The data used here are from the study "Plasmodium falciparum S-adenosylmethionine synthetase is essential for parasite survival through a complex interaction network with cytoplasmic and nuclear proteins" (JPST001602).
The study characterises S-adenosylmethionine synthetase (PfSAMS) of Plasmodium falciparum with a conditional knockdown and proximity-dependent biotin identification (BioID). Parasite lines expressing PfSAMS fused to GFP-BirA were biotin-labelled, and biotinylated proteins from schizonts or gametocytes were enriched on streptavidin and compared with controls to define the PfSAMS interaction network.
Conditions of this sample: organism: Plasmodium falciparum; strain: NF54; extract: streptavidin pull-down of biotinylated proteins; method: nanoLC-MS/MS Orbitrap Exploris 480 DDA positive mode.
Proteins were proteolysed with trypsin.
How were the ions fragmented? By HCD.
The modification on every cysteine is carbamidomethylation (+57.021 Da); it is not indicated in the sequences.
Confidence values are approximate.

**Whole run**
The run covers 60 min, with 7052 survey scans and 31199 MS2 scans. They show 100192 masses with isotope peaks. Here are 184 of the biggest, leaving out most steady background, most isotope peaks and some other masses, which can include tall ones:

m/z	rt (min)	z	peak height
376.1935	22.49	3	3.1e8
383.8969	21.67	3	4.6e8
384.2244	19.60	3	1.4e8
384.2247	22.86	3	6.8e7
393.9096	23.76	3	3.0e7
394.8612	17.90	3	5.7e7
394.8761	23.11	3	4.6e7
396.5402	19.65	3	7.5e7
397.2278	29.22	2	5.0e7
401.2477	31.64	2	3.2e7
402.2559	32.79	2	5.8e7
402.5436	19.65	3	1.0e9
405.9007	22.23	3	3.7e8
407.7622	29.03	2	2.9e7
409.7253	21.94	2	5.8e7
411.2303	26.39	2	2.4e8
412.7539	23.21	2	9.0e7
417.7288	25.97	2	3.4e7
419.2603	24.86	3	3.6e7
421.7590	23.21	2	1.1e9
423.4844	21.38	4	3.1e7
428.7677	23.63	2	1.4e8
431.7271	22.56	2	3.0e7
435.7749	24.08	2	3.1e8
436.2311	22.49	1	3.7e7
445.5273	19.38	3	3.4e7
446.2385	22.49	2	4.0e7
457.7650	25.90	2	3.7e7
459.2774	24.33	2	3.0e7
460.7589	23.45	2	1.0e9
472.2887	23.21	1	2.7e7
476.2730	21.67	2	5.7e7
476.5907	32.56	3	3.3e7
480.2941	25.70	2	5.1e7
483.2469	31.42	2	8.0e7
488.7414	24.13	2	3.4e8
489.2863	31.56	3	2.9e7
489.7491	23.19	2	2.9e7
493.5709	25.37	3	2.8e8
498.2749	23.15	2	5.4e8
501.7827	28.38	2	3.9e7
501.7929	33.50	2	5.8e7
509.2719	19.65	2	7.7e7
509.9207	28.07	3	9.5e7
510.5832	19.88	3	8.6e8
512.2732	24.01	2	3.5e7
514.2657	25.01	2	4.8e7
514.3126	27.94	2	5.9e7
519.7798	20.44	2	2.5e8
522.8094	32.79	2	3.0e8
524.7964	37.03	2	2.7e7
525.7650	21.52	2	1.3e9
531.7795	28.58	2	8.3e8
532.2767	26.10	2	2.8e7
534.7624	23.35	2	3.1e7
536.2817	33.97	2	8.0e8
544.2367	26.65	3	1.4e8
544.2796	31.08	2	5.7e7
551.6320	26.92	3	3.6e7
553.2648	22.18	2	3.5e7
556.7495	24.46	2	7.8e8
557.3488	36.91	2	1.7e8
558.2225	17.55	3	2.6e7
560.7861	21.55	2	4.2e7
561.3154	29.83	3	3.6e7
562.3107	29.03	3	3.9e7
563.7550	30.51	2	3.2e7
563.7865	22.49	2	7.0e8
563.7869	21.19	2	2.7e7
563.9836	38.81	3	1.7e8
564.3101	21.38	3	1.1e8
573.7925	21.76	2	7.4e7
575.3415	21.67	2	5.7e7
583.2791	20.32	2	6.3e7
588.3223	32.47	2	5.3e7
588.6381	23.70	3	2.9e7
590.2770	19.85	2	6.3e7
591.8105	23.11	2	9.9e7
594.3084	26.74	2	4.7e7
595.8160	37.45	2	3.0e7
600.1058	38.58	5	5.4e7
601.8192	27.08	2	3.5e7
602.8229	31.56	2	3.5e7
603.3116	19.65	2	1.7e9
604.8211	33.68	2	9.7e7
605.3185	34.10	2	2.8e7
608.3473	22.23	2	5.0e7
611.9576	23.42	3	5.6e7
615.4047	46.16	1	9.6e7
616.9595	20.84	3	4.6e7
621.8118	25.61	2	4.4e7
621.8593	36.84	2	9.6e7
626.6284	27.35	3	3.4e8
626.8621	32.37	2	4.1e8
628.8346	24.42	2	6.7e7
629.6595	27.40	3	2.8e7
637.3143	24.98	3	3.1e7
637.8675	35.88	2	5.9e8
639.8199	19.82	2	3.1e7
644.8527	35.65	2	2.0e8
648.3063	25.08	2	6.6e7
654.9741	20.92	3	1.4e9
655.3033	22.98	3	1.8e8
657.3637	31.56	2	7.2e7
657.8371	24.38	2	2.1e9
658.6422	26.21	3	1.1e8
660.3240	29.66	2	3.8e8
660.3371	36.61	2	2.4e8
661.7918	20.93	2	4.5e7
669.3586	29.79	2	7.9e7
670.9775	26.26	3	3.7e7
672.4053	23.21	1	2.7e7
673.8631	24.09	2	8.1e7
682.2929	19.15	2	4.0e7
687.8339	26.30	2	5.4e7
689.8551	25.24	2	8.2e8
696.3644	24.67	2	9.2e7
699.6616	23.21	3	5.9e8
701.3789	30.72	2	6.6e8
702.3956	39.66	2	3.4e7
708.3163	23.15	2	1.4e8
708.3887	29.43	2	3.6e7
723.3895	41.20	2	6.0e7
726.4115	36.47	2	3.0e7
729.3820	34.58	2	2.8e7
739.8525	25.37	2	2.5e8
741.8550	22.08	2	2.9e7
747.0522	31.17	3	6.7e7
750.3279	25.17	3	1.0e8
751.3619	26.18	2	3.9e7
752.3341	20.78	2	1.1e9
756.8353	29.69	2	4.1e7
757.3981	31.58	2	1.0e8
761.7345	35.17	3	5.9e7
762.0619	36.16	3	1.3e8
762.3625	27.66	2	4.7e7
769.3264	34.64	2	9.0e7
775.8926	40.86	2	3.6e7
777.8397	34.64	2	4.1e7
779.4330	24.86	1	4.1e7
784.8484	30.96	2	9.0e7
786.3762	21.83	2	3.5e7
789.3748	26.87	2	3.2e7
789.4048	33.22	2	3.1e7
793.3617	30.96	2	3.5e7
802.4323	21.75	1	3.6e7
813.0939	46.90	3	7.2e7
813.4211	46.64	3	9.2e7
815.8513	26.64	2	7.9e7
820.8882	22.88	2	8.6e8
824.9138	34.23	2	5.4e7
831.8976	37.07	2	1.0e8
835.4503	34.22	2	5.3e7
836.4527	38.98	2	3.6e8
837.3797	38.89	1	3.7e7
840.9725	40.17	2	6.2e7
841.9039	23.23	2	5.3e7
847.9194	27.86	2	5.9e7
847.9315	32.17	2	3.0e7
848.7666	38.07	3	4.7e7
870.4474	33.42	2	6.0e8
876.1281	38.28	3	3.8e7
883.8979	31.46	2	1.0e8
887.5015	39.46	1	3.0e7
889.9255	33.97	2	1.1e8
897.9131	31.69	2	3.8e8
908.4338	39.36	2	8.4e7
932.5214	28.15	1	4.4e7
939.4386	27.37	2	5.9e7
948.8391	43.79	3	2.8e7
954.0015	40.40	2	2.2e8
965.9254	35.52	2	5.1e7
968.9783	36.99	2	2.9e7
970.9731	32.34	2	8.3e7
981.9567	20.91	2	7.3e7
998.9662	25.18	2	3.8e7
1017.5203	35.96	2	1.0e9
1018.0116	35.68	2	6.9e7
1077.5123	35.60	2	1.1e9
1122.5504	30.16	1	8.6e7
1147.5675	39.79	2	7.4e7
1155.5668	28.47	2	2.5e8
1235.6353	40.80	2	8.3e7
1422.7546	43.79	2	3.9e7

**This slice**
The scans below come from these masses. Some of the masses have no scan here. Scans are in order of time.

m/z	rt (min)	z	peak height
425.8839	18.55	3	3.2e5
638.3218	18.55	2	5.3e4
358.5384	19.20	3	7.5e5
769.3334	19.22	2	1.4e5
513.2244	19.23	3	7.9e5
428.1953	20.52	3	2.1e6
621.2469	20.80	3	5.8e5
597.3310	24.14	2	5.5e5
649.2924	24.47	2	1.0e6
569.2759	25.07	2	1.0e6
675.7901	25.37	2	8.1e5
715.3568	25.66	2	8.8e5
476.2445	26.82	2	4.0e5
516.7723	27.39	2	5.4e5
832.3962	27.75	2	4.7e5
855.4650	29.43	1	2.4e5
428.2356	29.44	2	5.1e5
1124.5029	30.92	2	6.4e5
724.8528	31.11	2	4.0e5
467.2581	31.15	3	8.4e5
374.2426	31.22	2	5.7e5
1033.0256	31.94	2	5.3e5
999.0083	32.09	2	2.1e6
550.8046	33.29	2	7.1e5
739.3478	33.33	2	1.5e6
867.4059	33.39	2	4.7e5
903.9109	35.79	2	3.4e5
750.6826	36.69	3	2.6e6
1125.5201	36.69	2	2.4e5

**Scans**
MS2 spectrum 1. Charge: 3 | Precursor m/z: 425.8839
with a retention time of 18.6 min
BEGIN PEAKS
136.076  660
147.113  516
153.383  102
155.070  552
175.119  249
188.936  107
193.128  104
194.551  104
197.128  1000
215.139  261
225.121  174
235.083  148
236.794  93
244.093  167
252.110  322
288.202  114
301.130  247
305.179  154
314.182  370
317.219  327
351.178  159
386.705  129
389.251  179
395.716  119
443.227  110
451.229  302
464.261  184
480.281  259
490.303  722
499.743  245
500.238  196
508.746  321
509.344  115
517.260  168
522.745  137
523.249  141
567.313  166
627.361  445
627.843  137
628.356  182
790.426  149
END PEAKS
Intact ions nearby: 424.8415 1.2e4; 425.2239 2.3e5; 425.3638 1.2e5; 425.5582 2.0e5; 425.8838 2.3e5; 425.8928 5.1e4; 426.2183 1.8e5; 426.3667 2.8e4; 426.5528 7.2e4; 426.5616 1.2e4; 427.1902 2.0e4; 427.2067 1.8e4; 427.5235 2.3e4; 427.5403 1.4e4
Possible sequences:
  ELNEYHTTIR (99%)
Explained peaks:
| m/z | ion |
|---|---|
| 175.119 | y1 +R |
| 288.202 | y2 +I |
| 389.251 | y3 +T |
| 490.303 | y4 +T |
| 627.361 | y5 +H |
| 314.182 | y5^2+ |
| 790.426 | y6 +Y |
| 395.716 | y6^2+ |
| 517.260 | y8^2+ +NE |
| 305.179 | y5-H2O^2+ |
| 386.705 | y6-H2O^2+ |
| 451.229 | y7-H2O^2+ |
| 508.746 | y8-NH3^2+ |
| 225.121 | b2-H2O |
| 215.139 | a2 |
| 244.093 | int(NE) |
| 301.130 | int(YH) |
| 136.076 | imm. Y |

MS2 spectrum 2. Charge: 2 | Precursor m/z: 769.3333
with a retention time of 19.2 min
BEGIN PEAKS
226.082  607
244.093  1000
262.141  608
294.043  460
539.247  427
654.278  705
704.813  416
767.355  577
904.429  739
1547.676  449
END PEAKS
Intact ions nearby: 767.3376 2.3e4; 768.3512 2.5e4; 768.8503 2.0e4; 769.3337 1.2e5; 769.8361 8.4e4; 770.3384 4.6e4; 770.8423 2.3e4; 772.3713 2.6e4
Possible sequences:
  ENFNEHIDNYDK (99%)
Explained peaks:
| m/z | ion |
|---|---|
| 262.141 | y2 +DK |
| 539.247 | y4 +NY |
| 654.278 | y5 +D |
| 767.355 | y6 +I |
| 904.429 | y7 +H |
| 704.813 | y11^2+ |
| 244.093 | b2 +EN |
| 226.082 | b2-H2O |

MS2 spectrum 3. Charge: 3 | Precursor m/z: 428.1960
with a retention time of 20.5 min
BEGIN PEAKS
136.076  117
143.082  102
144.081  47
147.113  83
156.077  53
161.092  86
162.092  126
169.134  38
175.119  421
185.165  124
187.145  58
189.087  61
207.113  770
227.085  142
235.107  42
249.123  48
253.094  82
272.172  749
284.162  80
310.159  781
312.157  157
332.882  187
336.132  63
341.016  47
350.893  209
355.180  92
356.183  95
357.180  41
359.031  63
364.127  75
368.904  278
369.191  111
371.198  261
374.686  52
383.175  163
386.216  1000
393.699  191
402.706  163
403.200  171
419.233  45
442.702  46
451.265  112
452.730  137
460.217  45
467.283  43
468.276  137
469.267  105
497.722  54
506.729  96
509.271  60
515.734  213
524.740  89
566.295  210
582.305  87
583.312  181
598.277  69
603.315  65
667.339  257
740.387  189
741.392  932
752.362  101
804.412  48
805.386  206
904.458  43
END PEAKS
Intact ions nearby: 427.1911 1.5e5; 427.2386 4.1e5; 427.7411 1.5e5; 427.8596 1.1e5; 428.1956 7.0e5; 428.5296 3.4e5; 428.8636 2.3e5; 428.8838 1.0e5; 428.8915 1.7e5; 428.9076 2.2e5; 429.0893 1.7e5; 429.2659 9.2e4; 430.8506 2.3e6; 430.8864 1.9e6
Possible sequences:
  SFEDHTDYIR (99%)
Explained peaks:
| m/z | ion |
|---|---|
| 175.119 | y1 +R |
| 451.265 | y3 +YI |
| 566.295 | y4 +D |
| 667.339 | y5 +T |
| 804.412 | y6 +H |
| 402.706 | y6^2+ |
| 460.217 | y7^2+ +D |
| 524.740 | y8^2+ +E |
| 598.277 | y9^2+ +F |
| 235.107 | b2 +SF |
| 393.699 | y6-H2O^2+ |
| 515.734 | y8-H2O^2+ |
| 207.113 | a2 |
| 136.076 | imm. Y |

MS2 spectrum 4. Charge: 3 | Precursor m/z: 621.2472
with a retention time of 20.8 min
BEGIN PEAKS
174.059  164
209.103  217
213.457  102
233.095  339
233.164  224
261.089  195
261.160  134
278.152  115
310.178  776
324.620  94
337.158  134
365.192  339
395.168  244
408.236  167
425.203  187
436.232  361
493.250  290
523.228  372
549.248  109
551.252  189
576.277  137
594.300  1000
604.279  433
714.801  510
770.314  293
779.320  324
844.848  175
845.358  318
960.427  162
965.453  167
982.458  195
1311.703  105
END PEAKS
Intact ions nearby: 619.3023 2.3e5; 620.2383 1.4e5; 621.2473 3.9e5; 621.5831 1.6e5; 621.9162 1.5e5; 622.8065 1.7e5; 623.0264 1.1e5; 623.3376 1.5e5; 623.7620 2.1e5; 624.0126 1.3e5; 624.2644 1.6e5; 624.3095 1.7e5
Possible sequences:
  (+42.01)-MMESDEHDEYKDYK (99%)
Explained peaks:
| m/z | ion |
|---|---|
| 310.178 | y2 +YK |
| 425.203 | y3 +D |
| 960.427 | y7 |
| 549.248 | y8^2+ +H |
| 714.801 | y11^2+ +SDE |
| 779.320 | y12^2+ +E |
| 844.848 | y13^2+ +M |
| 174.059 | b1 +(+42.01)-M |
| 770.314 | y12-H2O^2+ |

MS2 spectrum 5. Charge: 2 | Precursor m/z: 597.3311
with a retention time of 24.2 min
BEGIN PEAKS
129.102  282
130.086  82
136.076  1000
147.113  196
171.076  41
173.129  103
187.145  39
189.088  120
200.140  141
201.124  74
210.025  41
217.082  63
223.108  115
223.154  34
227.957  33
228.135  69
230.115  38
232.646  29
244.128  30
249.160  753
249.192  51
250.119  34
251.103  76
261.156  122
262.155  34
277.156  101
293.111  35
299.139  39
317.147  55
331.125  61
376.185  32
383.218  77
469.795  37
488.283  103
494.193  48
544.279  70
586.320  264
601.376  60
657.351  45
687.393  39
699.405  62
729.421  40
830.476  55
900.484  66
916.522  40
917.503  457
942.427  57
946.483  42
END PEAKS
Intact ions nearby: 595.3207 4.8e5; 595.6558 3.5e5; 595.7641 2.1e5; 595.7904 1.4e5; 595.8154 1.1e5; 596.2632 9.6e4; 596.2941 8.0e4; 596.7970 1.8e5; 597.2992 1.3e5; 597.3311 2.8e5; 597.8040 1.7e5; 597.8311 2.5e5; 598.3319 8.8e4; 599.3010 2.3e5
Possible sequences:
  YISTQLNINK (99%)
Explained peaks:
| m/z | ion |
|---|---|
| 147.113 | y1 +K |
| 261.156 | y2 +N |
| 488.283 | y4 +NI |
| 601.376 | y5 +L |
| 729.421 | y6 +Q |
| 830.476 | y7 +T |
| 917.503 | y8 +S |
| 277.156 | b2 +YI |
| 129.102 | y1-H2O |
| 130.086 | y1-NH3 |
| 244.128 | y2-NH3 |
| 900.484 | y8-NH3 |
| 249.160 | a2 |
| 171.076 | int(ST-H2O) |
| 173.129 | int(IS-CO) |
| 189.088 | int(ST) |
| 200.140 | int(LN-CO) |
| 201.124 | int(IS) |
| 228.135 | int(LN) |
| 230.115 | int(TQ) |
| 317.147 | int(STQ) |
| 136.076 | imm. Y |

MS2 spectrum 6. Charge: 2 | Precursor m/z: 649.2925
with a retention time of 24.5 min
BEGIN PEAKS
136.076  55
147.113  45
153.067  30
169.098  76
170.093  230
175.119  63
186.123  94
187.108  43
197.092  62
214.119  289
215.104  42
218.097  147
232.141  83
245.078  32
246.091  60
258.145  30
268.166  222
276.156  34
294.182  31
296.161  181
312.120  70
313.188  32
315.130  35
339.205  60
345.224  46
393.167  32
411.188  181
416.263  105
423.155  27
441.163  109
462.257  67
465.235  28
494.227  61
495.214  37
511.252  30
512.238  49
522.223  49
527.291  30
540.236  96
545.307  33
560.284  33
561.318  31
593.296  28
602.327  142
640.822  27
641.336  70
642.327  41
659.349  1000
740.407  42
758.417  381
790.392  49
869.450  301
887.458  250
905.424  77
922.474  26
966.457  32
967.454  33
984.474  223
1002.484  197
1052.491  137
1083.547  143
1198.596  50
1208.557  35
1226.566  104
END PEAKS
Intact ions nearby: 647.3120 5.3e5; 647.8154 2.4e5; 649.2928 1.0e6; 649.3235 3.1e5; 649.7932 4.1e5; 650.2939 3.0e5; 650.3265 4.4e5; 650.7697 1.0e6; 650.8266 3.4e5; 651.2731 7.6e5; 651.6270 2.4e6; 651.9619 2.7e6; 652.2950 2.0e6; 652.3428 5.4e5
Possible sequences:
  NMFDNDVSVEK (90%)
Explained peaks:
| m/z | ion |
|---|---|
| 147.113 | y1 +K |
| 276.156 | y2 +E |
| 462.257 | y4 +SV |
| 790.392 | y7 +NDV |
| 905.424 | y8 +D |
| 1052.491 | y9 +F |
| 246.091 | b2 +NM |
| 258.145 | y2-H2O |
| 218.097 | a2 |

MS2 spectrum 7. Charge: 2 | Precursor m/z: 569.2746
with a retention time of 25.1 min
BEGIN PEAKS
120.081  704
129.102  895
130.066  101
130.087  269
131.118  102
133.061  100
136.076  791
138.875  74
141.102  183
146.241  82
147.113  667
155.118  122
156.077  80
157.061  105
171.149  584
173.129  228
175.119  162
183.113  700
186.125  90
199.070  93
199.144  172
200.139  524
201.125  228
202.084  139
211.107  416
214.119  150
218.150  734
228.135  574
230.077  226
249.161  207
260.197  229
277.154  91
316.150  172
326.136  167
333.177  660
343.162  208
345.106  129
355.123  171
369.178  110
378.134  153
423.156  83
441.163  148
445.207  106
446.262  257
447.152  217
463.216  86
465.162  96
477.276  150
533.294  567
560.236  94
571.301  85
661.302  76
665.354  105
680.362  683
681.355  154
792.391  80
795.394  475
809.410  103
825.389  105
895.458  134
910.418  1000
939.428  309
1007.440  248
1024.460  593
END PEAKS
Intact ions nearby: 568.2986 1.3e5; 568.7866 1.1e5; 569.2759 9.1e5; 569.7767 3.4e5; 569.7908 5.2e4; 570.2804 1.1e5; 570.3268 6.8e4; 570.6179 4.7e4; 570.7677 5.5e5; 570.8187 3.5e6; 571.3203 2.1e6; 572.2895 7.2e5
Possible sequences:
  LNDDFSIDAK (99%)
Explained peaks:
| m/z | ion |
|---|---|
| 147.113 | y1 +K |
| 218.150 | y2 +A |
| 333.177 | y3 +D |
| 446.262 | y4 +I |
| 533.294 | y5 +S |
| 680.362 | y6 +F |
| 795.394 | y7 +D |
| 910.418 | y8 +D |
| 1024.460 | y9 +N |
| 228.135 | b2 +LN |
| 343.162 | b3 +D |
| 129.102 | y1-H2O |
| 130.087 | y1-NH3 |
| 201.125 | y2-NH3 |
| 316.150 | y3-NH3 |
| 1007.440 | y9-NH3 |
| 211.107 | b2-NH3 |
| 326.136 | b3-NH3 |
| 441.163 | b4-NH3 |
| 200.139 | a2 |
| 202.084 | int(ND-CO) |
| 230.077 | int(ND) |
| 345.106 | int(NDD) |
| 465.162 | int(DDFS) |
| 120.081 | imm. F |

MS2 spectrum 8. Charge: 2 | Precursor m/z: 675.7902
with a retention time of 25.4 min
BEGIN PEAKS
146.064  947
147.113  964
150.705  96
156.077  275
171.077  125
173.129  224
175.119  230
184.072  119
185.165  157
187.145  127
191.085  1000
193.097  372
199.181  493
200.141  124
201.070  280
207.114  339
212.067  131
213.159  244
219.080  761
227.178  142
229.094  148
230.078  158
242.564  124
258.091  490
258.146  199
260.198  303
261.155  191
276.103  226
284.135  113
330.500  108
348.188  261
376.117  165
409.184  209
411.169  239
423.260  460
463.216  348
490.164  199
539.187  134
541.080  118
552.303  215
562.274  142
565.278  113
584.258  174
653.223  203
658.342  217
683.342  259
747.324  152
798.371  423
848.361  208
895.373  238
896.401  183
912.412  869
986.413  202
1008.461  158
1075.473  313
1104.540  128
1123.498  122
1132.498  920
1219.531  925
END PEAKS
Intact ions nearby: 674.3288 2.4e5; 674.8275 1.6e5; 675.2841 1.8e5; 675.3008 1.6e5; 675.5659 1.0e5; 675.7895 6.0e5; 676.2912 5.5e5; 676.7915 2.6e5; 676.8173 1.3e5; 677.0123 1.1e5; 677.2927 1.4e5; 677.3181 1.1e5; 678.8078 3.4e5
Possible sequences:
  MSGYNDMEYIK (99%)
Explained peaks:
| m/z | ion |
|---|---|
| 147.113 | y1 +K |
| 260.198 | y2 +I |
| 423.260 | y3 +Y |
| 552.303 | y4 +E |
| 683.342 | y5 +M |
| 798.371 | y6 +D |
| 912.412 | y7 +N |
| 1075.473 | y8 +Y |
| 1132.498 | y9 +G |
| 1219.531 | y10 +S |
| 219.080 | b2 +MS |
| 276.103 | b3 +G |
| 201.070 | b2-H2O |
| 258.091 | b3-H2O |
| 191.085 | a2 |
| 230.078 | int(ND) |
| 376.117 | int(DME) |
| 490.164 | int(NDME) |

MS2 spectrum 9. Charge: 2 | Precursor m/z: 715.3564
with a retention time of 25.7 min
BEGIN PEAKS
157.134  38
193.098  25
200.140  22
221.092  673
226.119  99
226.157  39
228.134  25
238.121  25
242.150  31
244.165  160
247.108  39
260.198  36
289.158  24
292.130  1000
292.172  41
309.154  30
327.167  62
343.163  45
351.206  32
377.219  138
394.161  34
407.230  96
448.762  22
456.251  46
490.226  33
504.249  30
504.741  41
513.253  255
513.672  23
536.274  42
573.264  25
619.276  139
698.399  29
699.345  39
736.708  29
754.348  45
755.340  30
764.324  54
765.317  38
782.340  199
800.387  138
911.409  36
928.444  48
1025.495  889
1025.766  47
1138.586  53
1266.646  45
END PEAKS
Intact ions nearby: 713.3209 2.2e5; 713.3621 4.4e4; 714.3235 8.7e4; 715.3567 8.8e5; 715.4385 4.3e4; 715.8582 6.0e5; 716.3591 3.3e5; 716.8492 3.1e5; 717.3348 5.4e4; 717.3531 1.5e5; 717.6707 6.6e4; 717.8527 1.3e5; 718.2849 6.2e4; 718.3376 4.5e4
Possible sequences:
  YGALPQTYEYPK (99%)
Explained peaks:
| m/z | ion |
|---|---|
| 244.165 | y2 +PK |
| 407.230 | y3 +Y |
| 536.274 | y4 +E |
| 699.345 | y5 +Y |
| 800.387 | y6 +T |
| 928.444 | y7 +Q |
| 1025.495 | y8 +P |
| 513.253 | y8^2+ |
| 1138.586 | y9 +L |
| 1266.646 | y11 +GA |
| 221.092 | b2 +YG |
| 292.130 | b3 +A |
| 226.157 | y2-H2O |
| 911.409 | y7-NH3 |
| 504.249 | y8-H2O^2+ |
| 504.741 | y8-NH3^2+ |
| 193.098 | a2 |
| 226.119 | int(PQ) |
| 242.150 | int(GAL) |
| 309.154 | int(PQT-H2O) |
| 327.167 | int(PQT) |
| 394.161 | int(TYE) |
| 619.276 | int(PQTYE) |
| 782.340 | int(PQTYEY) |

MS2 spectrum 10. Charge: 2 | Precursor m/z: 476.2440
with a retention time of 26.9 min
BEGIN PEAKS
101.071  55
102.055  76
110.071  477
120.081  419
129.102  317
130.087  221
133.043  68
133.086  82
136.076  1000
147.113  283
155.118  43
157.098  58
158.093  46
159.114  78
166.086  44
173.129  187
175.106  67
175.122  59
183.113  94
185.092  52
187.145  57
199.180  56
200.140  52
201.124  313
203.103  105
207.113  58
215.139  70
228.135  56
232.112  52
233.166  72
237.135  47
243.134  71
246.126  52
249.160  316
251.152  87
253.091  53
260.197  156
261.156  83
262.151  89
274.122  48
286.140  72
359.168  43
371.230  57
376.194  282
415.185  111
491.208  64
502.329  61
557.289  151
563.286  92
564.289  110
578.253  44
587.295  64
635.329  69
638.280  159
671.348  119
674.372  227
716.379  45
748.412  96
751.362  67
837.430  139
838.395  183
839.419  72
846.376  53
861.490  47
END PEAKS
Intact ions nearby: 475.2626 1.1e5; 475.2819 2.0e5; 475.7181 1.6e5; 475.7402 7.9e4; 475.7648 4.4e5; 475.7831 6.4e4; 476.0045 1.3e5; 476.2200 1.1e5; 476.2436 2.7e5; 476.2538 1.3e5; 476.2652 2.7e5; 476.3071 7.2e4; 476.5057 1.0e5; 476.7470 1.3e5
Possible sequences:
  LSIFDDNK (99%)
Explained peaks:
| m/z | ion |
|---|---|
| 147.113 | y1 +K |
| 261.156 | y2 +N |
| 491.208 | y4 +DD |
| 638.280 | y5 +F |
| 751.362 | y6 +I |
| 838.395 | y7 +S |
| 201.124 | b2 +LS |
| 129.102 | y1-H2O |
| 130.087 | y1-NH3 |
| 183.113 | b2-H2O |
| 173.129 | a2 |
| 120.081 | imm. F |

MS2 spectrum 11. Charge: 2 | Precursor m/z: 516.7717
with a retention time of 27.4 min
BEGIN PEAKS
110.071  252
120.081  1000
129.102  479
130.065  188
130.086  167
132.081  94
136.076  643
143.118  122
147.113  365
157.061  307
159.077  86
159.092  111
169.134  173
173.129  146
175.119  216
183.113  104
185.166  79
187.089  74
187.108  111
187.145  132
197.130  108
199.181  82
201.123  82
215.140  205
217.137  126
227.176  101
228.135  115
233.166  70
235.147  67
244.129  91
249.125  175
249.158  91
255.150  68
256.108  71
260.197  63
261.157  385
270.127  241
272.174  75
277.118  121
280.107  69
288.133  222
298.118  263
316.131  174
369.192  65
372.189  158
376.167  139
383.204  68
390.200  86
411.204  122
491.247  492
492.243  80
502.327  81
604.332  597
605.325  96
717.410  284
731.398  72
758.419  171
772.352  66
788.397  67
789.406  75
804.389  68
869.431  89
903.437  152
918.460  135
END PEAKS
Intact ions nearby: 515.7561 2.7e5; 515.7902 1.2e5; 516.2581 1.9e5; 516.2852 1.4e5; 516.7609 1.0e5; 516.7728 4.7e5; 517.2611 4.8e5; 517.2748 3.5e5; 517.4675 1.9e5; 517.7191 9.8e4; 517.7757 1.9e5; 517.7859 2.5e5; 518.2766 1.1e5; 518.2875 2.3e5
Possible sequences:
  EWILTENK (99%)
Explained peaks:
| m/z | ion |
|---|---|
| 147.113 | y1 +K |
| 261.157 | y2 +N |
| 390.200 | y3 +E |
| 491.247 | y4 +T |
| 604.332 | y5 +L |
| 717.410 | y6 +I |
| 316.131 | b2 +EW |
| 129.102 | y1-H2O |
| 130.086 | y1-NH3 |
| 244.129 | y2-NH3 |
| 372.189 | y3-H2O |
| 298.118 | b2-H2O |
| 411.204 | b3-H2O |
| 288.133 | a2 |
| 159.092 | imm. W |

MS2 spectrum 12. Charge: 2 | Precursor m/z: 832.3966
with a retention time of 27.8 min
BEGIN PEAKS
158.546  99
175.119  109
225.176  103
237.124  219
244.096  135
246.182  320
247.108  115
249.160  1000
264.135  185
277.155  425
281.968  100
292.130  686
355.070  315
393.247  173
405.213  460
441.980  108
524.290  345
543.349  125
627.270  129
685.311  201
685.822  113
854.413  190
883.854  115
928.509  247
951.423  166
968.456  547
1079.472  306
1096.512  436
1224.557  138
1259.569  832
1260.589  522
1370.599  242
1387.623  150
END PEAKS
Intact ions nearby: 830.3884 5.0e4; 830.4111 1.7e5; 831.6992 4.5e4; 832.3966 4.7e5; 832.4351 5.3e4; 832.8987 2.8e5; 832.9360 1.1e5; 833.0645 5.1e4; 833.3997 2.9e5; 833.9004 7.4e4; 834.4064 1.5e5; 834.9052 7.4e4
Possible sequences:
  LYQYQNNTDMFVK (99%)
Explained peaks:
| m/z | ion |
|---|---|
| 246.182 | y2 +VK |
| 393.247 | y3 +F |
| 524.290 | y4 +M |
| 854.413 | y7 +NTD |
| 968.456 | y8 +N |
| 1096.512 | y9 +Q |
| 1259.569 | y10 +Y |
| 1387.623 | y11 +Q |
| 277.155 | b2 +LY |
| 405.213 | b3 +Q |
| 951.423 | y8-NH3 |
| 1079.472 | y9-NH3 |
| 1370.599 | y11-NH3 |
| 685.311 | y11-H2O^2+ |
| 249.160 | a2 |
| 264.135 | int(YQ-CO) |
| 292.130 | int(YQ) |

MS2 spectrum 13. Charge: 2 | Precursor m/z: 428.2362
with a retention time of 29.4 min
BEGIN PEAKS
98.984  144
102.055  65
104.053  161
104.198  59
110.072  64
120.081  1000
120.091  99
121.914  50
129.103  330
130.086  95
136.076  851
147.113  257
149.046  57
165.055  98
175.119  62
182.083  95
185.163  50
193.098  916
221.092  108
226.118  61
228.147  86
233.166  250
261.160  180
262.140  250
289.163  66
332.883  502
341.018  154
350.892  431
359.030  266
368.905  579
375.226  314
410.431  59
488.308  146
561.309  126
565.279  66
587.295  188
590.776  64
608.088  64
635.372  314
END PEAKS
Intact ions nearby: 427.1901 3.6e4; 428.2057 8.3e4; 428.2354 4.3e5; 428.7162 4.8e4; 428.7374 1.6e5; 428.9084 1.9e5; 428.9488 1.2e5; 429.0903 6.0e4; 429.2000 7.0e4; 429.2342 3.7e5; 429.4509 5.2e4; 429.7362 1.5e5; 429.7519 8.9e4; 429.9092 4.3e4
Possible sequences:
  GYFILDK (98%)
Explained peaks:
| m/z | ion |
|---|---|
| 147.113 | y1 +K |
| 262.140 | y2 +D |
| 375.226 | y3 +L |
| 488.308 | y4 +I |
| 635.372 | y5 +F |
| 221.092 | b2 +GY |
| 129.103 | y1-H2O |
| 130.086 | y1-NH3 |
| 193.098 | a2 |
| 233.166 | int(FI-CO) |
| 261.160 | int(FI) |
| 120.081 | imm. F |
| 136.076 | imm. Y |

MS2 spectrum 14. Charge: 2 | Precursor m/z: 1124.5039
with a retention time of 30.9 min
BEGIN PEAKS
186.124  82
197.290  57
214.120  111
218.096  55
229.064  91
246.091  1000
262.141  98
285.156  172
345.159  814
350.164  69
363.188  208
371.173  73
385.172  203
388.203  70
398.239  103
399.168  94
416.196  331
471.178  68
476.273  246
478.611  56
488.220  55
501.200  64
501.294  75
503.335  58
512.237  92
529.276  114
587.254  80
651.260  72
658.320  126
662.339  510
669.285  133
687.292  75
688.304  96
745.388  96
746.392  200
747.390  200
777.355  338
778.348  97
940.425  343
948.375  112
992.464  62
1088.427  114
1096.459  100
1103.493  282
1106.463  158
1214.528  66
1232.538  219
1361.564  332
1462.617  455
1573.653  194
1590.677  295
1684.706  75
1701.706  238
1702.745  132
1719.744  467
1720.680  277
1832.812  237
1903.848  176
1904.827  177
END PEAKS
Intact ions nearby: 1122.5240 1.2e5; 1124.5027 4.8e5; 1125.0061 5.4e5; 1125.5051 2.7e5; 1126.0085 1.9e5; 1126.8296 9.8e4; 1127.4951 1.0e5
Possible sequences:
  MNVALEQTEEYYDGELTDK (99%)
Explained peaks:
| m/z | ion |
|---|---|
| 262.141 | y2 +DK |
| 363.188 | y3 +T |
| 476.273 | y4 +L |
| 662.339 | y6 +GE |
| 777.355 | y7 +D |
| 940.425 | y8 +Y |
| 1103.493 | y9 +Y |
| 1232.538 | y10 +E |
| 1361.564 | y11 +E |
| 1462.617 | y12 +T |
| 1590.677 | y13 +Q |
| 1719.744 | y14 +E |
| 1832.812 | y15 +L |
| 1903.848 | y16 +A |
| 246.091 | b2 +MN |
| 345.159 | b3 +V |
| 416.196 | b4 +A |
| 529.276 | b5 +L |
| 658.320 | b6 +E |
| 1214.528 | y10-H2O |
| 1573.653 | y13-NH3 |
| 1701.706 | y14-H2O |
| 229.064 | b2-NH3 |
| 399.168 | b4-NH3 |
| 218.096 | a2 |
| 388.203 | a4 |
| 186.124 | int(NV-CO) |
| 214.120 | int(NV) |
| 285.156 | int(NVA) |
| 398.239 | int(NVAL) |

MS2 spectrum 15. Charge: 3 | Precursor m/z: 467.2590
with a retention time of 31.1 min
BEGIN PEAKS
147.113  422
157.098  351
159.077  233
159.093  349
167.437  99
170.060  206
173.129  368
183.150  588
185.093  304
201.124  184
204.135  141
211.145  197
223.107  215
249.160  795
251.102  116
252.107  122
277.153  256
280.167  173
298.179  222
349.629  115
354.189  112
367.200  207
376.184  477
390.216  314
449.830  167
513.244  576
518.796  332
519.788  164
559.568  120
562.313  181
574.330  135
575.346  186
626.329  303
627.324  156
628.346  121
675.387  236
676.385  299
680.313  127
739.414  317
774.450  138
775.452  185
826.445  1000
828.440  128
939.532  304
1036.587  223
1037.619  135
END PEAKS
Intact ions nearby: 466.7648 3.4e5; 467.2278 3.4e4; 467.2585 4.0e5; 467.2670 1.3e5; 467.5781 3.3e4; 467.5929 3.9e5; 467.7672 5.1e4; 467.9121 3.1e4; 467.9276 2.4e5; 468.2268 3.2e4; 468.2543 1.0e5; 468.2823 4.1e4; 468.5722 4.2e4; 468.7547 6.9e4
Possible sequences:
  IYSPLSIIHNDK (99%)
Explained peaks:
| m/z | ion |
|---|---|
| 147.113 | y1 +K |
| 376.184 | y3 +ND |
| 513.244 | y4 +H |
| 626.329 | y5 +I |
| 739.414 | y6 +I |
| 826.445 | y7 +S |
| 939.532 | y8 +L |
| 1036.587 | y9 +P |
| 518.796 | y9^2+ |
| 562.313 | y10^2+ +S |
| 277.153 | b2 +IY |
| 574.330 | b5 +SPL |
| 774.450 | b7 +SI |
| 249.160 | a2 |
| 157.098 | int(SP-CO) |
| 173.129 | int(LS-CO) |
| 183.150 | int(PL-CO) |
| 185.093 | int(SP) |
| 201.124 | int(LS) |
| 211.145 | int(PL) |
| 223.107 | int(YS-CO) |
| 251.102 | int(YS) |
| 280.167 | int(SPL-H2O) |
| 298.179 | int(SPL) |

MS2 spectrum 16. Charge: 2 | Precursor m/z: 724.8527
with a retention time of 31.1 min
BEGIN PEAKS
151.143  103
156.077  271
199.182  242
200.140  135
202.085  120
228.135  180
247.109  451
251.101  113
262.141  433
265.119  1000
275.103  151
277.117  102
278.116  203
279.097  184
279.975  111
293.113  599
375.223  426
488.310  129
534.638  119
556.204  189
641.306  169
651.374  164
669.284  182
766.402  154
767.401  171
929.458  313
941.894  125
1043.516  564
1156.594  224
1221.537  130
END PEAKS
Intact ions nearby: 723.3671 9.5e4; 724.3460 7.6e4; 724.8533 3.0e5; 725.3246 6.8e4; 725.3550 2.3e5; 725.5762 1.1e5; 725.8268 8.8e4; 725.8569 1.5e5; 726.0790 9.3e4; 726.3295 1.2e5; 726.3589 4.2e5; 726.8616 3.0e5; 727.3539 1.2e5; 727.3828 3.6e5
Possible sequences:
  EYINYDYIIDK (99%)
Explained peaks:
| m/z | ion |
|---|---|
| 262.141 | y2 +DK |
| 375.223 | y3 +I |
| 488.310 | y4 +I |
| 651.374 | y5 +Y |
| 766.402 | y6 +D |
| 929.458 | y7 +Y |
| 1043.516 | y8 +N |
| 1156.594 | y9 +I |
| 293.113 | b2 +EY |
| 275.103 | b2-H2O |
| 265.119 | a2 |
| 200.140 | int(IN-CO) |
| 228.135 | int(IN) |
| 251.101 | int(YD-CO) |
| 278.116 | int(NY) |
| 279.097 | int(YD) |
| 556.204 | int(NYDY) |

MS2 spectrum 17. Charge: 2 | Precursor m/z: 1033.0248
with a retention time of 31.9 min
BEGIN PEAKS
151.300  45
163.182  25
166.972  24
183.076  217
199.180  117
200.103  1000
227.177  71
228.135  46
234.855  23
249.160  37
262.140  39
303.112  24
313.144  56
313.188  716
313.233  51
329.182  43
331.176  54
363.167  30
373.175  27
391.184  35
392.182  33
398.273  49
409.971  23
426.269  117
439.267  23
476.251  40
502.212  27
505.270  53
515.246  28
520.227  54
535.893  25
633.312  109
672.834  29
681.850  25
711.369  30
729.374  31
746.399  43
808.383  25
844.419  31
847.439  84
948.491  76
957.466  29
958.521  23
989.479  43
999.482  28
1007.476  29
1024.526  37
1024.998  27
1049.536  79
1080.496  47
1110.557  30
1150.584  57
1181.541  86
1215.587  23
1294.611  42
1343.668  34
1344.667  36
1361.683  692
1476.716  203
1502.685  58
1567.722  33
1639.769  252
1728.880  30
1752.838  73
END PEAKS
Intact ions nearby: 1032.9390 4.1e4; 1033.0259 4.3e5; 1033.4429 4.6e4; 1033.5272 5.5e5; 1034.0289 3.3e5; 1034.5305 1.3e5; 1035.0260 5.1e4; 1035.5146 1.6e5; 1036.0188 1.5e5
Possible sequences:
  AQIIYDPNTTTTILEEDK (99%)
Explained peaks:
| m/z | ion |
|---|---|
| 262.140 | y2 +DK |
| 391.184 | y3 +E |
| 520.227 | y4 +E |
| 633.312 | y5 +L |
| 746.399 | y6 +I |
| 847.439 | y7 +T |
| 948.491 | y8 +T |
| 1049.536 | y9 +T |
| 1150.584 | y10 +T |
| 1361.683 | y12 +PN |
| 1476.716 | y13 +D |
| 1639.769 | y14 +Y |
| 1752.838 | y15 +I |
| 200.103 | b2 +AQ |
| 313.188 | b3 +I |
| 426.269 | b4 +I |
| 373.175 | y3-H2O |
| 502.212 | y4-H2O |
| 729.374 | y6-NH3 |
| 1343.668 | y12-H2O |
| 1344.667 | y12-NH3 |
| 672.834 | y12-NH3^2+ |
| 183.076 | b2-NH3 |
| 999.482 | b9-NH3 |
| 1024.526 | parent-NH3^2+ |
| 199.180 | int(II-CO) |
| 227.177 | int(II) |
| 392.182 | int(IYD) |
| 505.270 | int(IIYD) |
| 515.246 | int(PNTTT) |

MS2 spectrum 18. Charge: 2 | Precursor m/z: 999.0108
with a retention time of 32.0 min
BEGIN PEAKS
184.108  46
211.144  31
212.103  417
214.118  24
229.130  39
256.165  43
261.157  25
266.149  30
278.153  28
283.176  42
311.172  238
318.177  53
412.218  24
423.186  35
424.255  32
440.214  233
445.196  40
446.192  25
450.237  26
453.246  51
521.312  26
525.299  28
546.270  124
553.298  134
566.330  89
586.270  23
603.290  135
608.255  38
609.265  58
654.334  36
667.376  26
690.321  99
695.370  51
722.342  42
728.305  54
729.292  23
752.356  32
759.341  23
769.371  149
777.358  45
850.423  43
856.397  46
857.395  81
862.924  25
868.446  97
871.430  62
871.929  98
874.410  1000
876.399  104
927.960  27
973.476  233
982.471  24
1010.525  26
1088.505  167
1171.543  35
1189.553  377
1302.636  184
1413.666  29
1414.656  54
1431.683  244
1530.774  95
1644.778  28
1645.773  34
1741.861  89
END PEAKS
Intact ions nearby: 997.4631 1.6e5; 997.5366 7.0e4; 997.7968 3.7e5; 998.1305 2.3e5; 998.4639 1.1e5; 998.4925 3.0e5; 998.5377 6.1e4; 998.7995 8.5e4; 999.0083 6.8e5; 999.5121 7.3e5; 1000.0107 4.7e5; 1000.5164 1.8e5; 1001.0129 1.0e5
Possible sequences:
  AALPNVELTDVPSSGPMGNK (99%)
Explained peaks:
| m/z | ion |
|---|---|
| 261.157 | y2 +NK |
| 318.177 | y3 +G |
| 546.270 | y5 +PM |
| 603.290 | y6 +G |
| 690.321 | y7 +S |
| 777.358 | y8 +S |
| 874.410 | y9 +P |
| 973.476 | y10 +V |
| 1088.505 | y11 +D |
| 1189.553 | y12 +T |
| 1302.636 | y13 +L |
| 1431.683 | y14 +E |
| 1644.778 | y16 +NV |
| 1741.861 | y17 +P |
| 871.430 | y17^2+ |
| 927.960 | y18^2+ +L |
| 256.165 | b3 +AAL |
| 566.330 | b6 +PNV |
| 695.370 | b7 +E |
| 586.270 | y6-NH3 |
| 759.341 | y8-H2O |
| 856.397 | y9-H2O |
| 857.395 | y9-NH3 |
| 1171.543 | y12-H2O |
| 1413.666 | y14-H2O |
| 1414.656 | y14-NH3 |
| 862.924 | y17-NH3^2+ |
| 450.237 | b5-NH3 |
| 667.376 | a7 |
| 184.108 | int(PN-CO) |
| 211.144 | int(LP) |
| 212.103 | int(PN) |
| 214.118 | int(NV) |
| 311.172 | int(PNV) |
| 424.255 | int(LPNV) |
| 440.214 | int(PNVE) |
| 553.298 | int(PNVEL) |
| 871.929 | y17^2+ isotope |
| 1645.773 | y16 isotope |

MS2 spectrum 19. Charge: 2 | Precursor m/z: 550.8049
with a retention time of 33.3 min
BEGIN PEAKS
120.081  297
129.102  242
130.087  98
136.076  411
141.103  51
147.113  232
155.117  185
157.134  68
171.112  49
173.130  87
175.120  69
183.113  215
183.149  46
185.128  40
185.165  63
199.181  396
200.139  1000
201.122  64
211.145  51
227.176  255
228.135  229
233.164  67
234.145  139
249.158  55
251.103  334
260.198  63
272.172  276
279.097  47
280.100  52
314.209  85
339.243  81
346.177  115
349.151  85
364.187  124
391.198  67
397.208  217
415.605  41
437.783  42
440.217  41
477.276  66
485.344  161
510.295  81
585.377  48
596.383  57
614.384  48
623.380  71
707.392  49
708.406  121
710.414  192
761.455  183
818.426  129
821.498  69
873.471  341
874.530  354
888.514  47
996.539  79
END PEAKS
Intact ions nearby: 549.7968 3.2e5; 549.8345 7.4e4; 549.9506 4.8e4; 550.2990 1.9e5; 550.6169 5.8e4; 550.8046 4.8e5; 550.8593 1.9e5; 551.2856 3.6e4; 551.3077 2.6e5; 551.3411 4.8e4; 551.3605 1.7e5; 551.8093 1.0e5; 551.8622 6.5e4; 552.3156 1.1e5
Possible sequences:
  NLYSLLYSK (99%)
Explained peaks:
| m/z | ion |
|---|---|
| 147.113 | y1 +K |
| 234.145 | y2 +S |
| 397.208 | y3 +Y |
| 510.295 | y4 +L |
| 623.380 | y5 +L |
| 710.414 | y6 +S |
| 873.471 | y7 +Y |
| 228.135 | b2 +NL |
| 391.198 | b3 +Y |
| 129.102 | y1-H2O |
| 130.087 | y1-NH3 |
| 200.139 | a2 |
| 314.209 | int(SLL) |
| 346.177 | int(LYS-H2O) |
| 364.187 | int(LYS) |
| 136.076 | imm. Y |

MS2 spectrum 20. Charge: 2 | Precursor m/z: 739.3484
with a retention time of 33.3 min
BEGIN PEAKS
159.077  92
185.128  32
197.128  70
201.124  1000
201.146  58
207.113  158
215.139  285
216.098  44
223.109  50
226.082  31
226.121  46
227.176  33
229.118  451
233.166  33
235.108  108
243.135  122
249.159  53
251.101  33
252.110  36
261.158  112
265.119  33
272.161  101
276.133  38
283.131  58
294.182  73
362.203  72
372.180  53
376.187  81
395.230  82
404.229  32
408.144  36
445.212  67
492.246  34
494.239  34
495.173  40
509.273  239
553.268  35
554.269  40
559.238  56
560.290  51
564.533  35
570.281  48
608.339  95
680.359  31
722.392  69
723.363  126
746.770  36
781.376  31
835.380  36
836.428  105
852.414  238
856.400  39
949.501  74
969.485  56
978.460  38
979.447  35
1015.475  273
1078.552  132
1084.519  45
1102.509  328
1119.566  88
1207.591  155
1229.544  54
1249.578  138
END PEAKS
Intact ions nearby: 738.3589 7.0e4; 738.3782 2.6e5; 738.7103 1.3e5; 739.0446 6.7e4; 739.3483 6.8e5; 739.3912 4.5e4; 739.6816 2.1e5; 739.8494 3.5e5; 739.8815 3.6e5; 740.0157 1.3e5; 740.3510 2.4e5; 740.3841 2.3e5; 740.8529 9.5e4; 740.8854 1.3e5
Possible sequences:
  DIFSYEDVNTFK (99%)
Explained peaks:
| m/z | ion |
|---|---|
| 294.182 | y2 +FK |
| 395.230 | y3 +T |
| 509.273 | y4 +N |
| 608.339 | y5 +V |
| 723.363 | y6 +D |
| 852.414 | y7 +E |
| 1015.475 | y8 +Y |
| 1102.509 | y9 +S |
| 1249.578 | y10 +F |
| 229.118 | b2 +DI |
| 376.187 | b3 +F |
| 492.246 | y4-NH3 |
| 835.380 | y7-NH3 |
| 445.212 | b4-H2O |
| 201.124 | a2 |
| 207.113 | int(FS-CO) |
| 216.098 | int(NT) |
| 235.108 | int(FS) |
| 408.144 | int(YED) |
| 495.173 | int(SYED) |
Apparently also in the isolation window: SALEELNNVFTNK, charge 2, m/z 739.88; its peaks: b2 159.077, y2 261.158, b3 272.161, y3 362.203, y7 836.428, y9 1078.552, y10 1207.591

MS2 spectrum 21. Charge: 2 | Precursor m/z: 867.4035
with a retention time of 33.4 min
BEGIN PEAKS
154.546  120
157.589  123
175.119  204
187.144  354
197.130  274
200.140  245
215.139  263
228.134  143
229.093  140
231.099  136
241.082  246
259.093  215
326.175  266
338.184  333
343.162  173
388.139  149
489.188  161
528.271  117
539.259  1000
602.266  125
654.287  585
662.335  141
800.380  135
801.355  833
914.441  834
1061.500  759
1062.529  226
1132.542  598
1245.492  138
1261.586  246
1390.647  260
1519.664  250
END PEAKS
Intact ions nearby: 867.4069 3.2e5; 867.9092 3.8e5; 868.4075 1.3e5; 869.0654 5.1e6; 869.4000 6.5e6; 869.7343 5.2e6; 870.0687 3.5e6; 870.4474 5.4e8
Possible sequences:
  LTEEEAFLFN(+0.98)SNYR (95%)
Explained peaks:
| m/z | ion |
|---|---|
| 175.119 | y1 +R |
| 338.184 | y2 +Y |
| 539.259 | y4 +SN |
| 654.287 | y5 +N(+0.98) |
| 801.355 | y6 +F |
| 914.441 | y7 +L |
| 1061.500 | y8 +F |
| 1132.542 | y9 +A |
| 1261.586 | y10 +E |
| 1390.647 | y11 +E |
| 1519.664 | y12 +E |
| 215.139 | b2 +LT |
| 602.266 | b5 +EEE |
| 197.130 | b2-H2O |
| 326.175 | b3-H2O |
| 1062.529 | b9-H2O |
| 187.144 | a2 |
| 231.099 | int(TE) |
| 241.082 | int(EE-H2O) |
| 259.093 | int(EE) |
| 388.139 | int(EEE) |

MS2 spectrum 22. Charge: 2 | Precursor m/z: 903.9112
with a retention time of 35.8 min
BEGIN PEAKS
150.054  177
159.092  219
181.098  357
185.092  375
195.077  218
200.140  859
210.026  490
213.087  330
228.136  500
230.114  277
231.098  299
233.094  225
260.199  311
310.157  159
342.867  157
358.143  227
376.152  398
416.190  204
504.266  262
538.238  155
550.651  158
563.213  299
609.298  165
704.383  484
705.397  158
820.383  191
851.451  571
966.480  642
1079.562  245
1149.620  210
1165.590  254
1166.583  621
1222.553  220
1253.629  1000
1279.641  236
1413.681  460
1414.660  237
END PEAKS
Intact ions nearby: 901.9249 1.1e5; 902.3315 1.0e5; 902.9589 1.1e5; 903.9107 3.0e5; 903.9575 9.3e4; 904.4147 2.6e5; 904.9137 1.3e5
Possible sequences:
  ETYCSSLDFSLEDLK (99%)
Explained peaks:
| m/z | ion |
|---|---|
| 260.199 | y2 +LK |
| 504.266 | y4 +ED |
| 704.383 | y6 +SL |
| 851.451 | y7 +F |
| 966.480 | y8 +D |
| 1079.562 | y9 +L |
| 1166.583 | y10 +S |
| 1253.629 | y11 +S |
| 231.098 | b2 +ET |
| 213.087 | b2-H2O |
| 376.152 | b3-H2O |

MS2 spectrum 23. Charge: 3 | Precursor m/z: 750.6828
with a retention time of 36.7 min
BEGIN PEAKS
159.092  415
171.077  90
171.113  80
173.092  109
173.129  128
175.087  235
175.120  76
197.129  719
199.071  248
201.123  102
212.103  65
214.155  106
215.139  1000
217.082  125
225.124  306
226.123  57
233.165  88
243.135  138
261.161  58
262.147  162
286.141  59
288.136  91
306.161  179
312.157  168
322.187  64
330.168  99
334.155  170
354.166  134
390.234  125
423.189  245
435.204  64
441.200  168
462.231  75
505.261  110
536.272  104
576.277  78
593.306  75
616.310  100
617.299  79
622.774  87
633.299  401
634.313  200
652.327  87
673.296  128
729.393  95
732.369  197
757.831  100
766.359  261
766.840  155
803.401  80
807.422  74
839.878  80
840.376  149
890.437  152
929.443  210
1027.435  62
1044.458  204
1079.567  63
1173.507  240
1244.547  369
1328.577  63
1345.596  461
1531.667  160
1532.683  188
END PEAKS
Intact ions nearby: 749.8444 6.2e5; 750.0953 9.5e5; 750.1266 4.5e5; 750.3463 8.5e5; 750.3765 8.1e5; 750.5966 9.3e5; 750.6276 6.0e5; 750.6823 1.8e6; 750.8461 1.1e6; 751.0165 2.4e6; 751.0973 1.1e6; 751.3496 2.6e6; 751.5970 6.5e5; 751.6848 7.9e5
Possible sequences:
  EIESLFWTAEDYNFDKDK (99%)
Explained peaks:
| m/z | ion |
|---|---|
| 390.234 | y3 +KDK |
| 505.261 | y4 +D |
| 652.327 | y5 +F |
| 766.359 | y6 +N |
| 929.443 | y7 +Y |
| 1044.458 | y8 +D |
| 1173.507 | y9 +E |
| 1244.547 | y10 +A |
| 622.774 | y10^2+ |
| 1345.596 | y11 +T |
| 673.296 | y11^2+ |
| 1531.667 | y12 +W |
| 839.878 | y13^2+ +F |
| 243.135 | b2 +EI |
| 634.313 | y5-H2O |
| 1027.435 | y8-NH3 |
| 1328.577 | y11-NH3 |
| 757.831 | y12-NH3^2+ |
| 225.124 | b2-H2O |
| 354.166 | b3-H2O |
| 441.200 | b4-H2O |
| 215.139 | a2 |
| 173.092 | int(TA) |
| 173.129 | int(SL-CO) |
| 199.071 | int(ES-H2O) |
| 201.123 | int(SL) |
| 217.082 | int(ES) |
| 233.165 | int(LF-CO) |
| 261.161 | int(LF) |
| 288.136 | int(WT) |
| 306.161 | int(FW-CO) |
| 312.157 | int(IES-H2O) |
| 330.168 | int(IES) |
| 334.155 | int(FW) |
| 435.204 | int(FWT) |
| 159.092 | imm. W |
| 840.376 | y13^2+ isotope |
| 1532.683 | y12 isotope |

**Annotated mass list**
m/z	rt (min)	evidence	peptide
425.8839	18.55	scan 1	ELNEYHTTIR
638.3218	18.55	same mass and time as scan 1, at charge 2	ELNEYHTTIR
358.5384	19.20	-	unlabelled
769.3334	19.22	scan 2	ENFNEHIDNYDK
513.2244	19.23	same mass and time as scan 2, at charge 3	ENFNEHIDNYDK
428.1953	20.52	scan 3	SFEDHTDYIR
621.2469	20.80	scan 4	(+42.01)-MMESDEHDEYKDYK
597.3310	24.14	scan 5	YISTQLNINK
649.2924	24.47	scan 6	NMFDNDVSVEK
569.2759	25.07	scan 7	LNDDFSIDAK
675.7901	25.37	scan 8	MSGYNDMEYIK
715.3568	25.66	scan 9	YGALPQTYEYPK
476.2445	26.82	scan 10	LSIFDDNK
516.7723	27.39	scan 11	EWILTENK
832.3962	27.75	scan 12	LYQYQNNTDMFVK
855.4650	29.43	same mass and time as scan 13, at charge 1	GYFILDK
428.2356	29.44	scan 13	GYFILDK
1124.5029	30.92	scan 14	MNVALEQTEEYYDGELTDK
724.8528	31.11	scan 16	EYINYDYIIDK
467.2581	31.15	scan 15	IYSPLSIIHNDK
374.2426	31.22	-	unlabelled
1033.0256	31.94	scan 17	AQIIYDPNTTTTILEEDK
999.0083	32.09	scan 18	AALPNVELTDVPSSGPMGNK
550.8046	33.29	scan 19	NLYSLLYSK
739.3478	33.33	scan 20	DIFSYEDVNTFK
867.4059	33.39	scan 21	LTEEEAFLFN(+0.98)SNYR
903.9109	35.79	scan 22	ETYCSSLDFSLEDLK
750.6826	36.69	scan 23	EIESLFWTAEDYNFDKDK
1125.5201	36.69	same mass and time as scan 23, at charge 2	EIESLFWTAEDYNFDKDK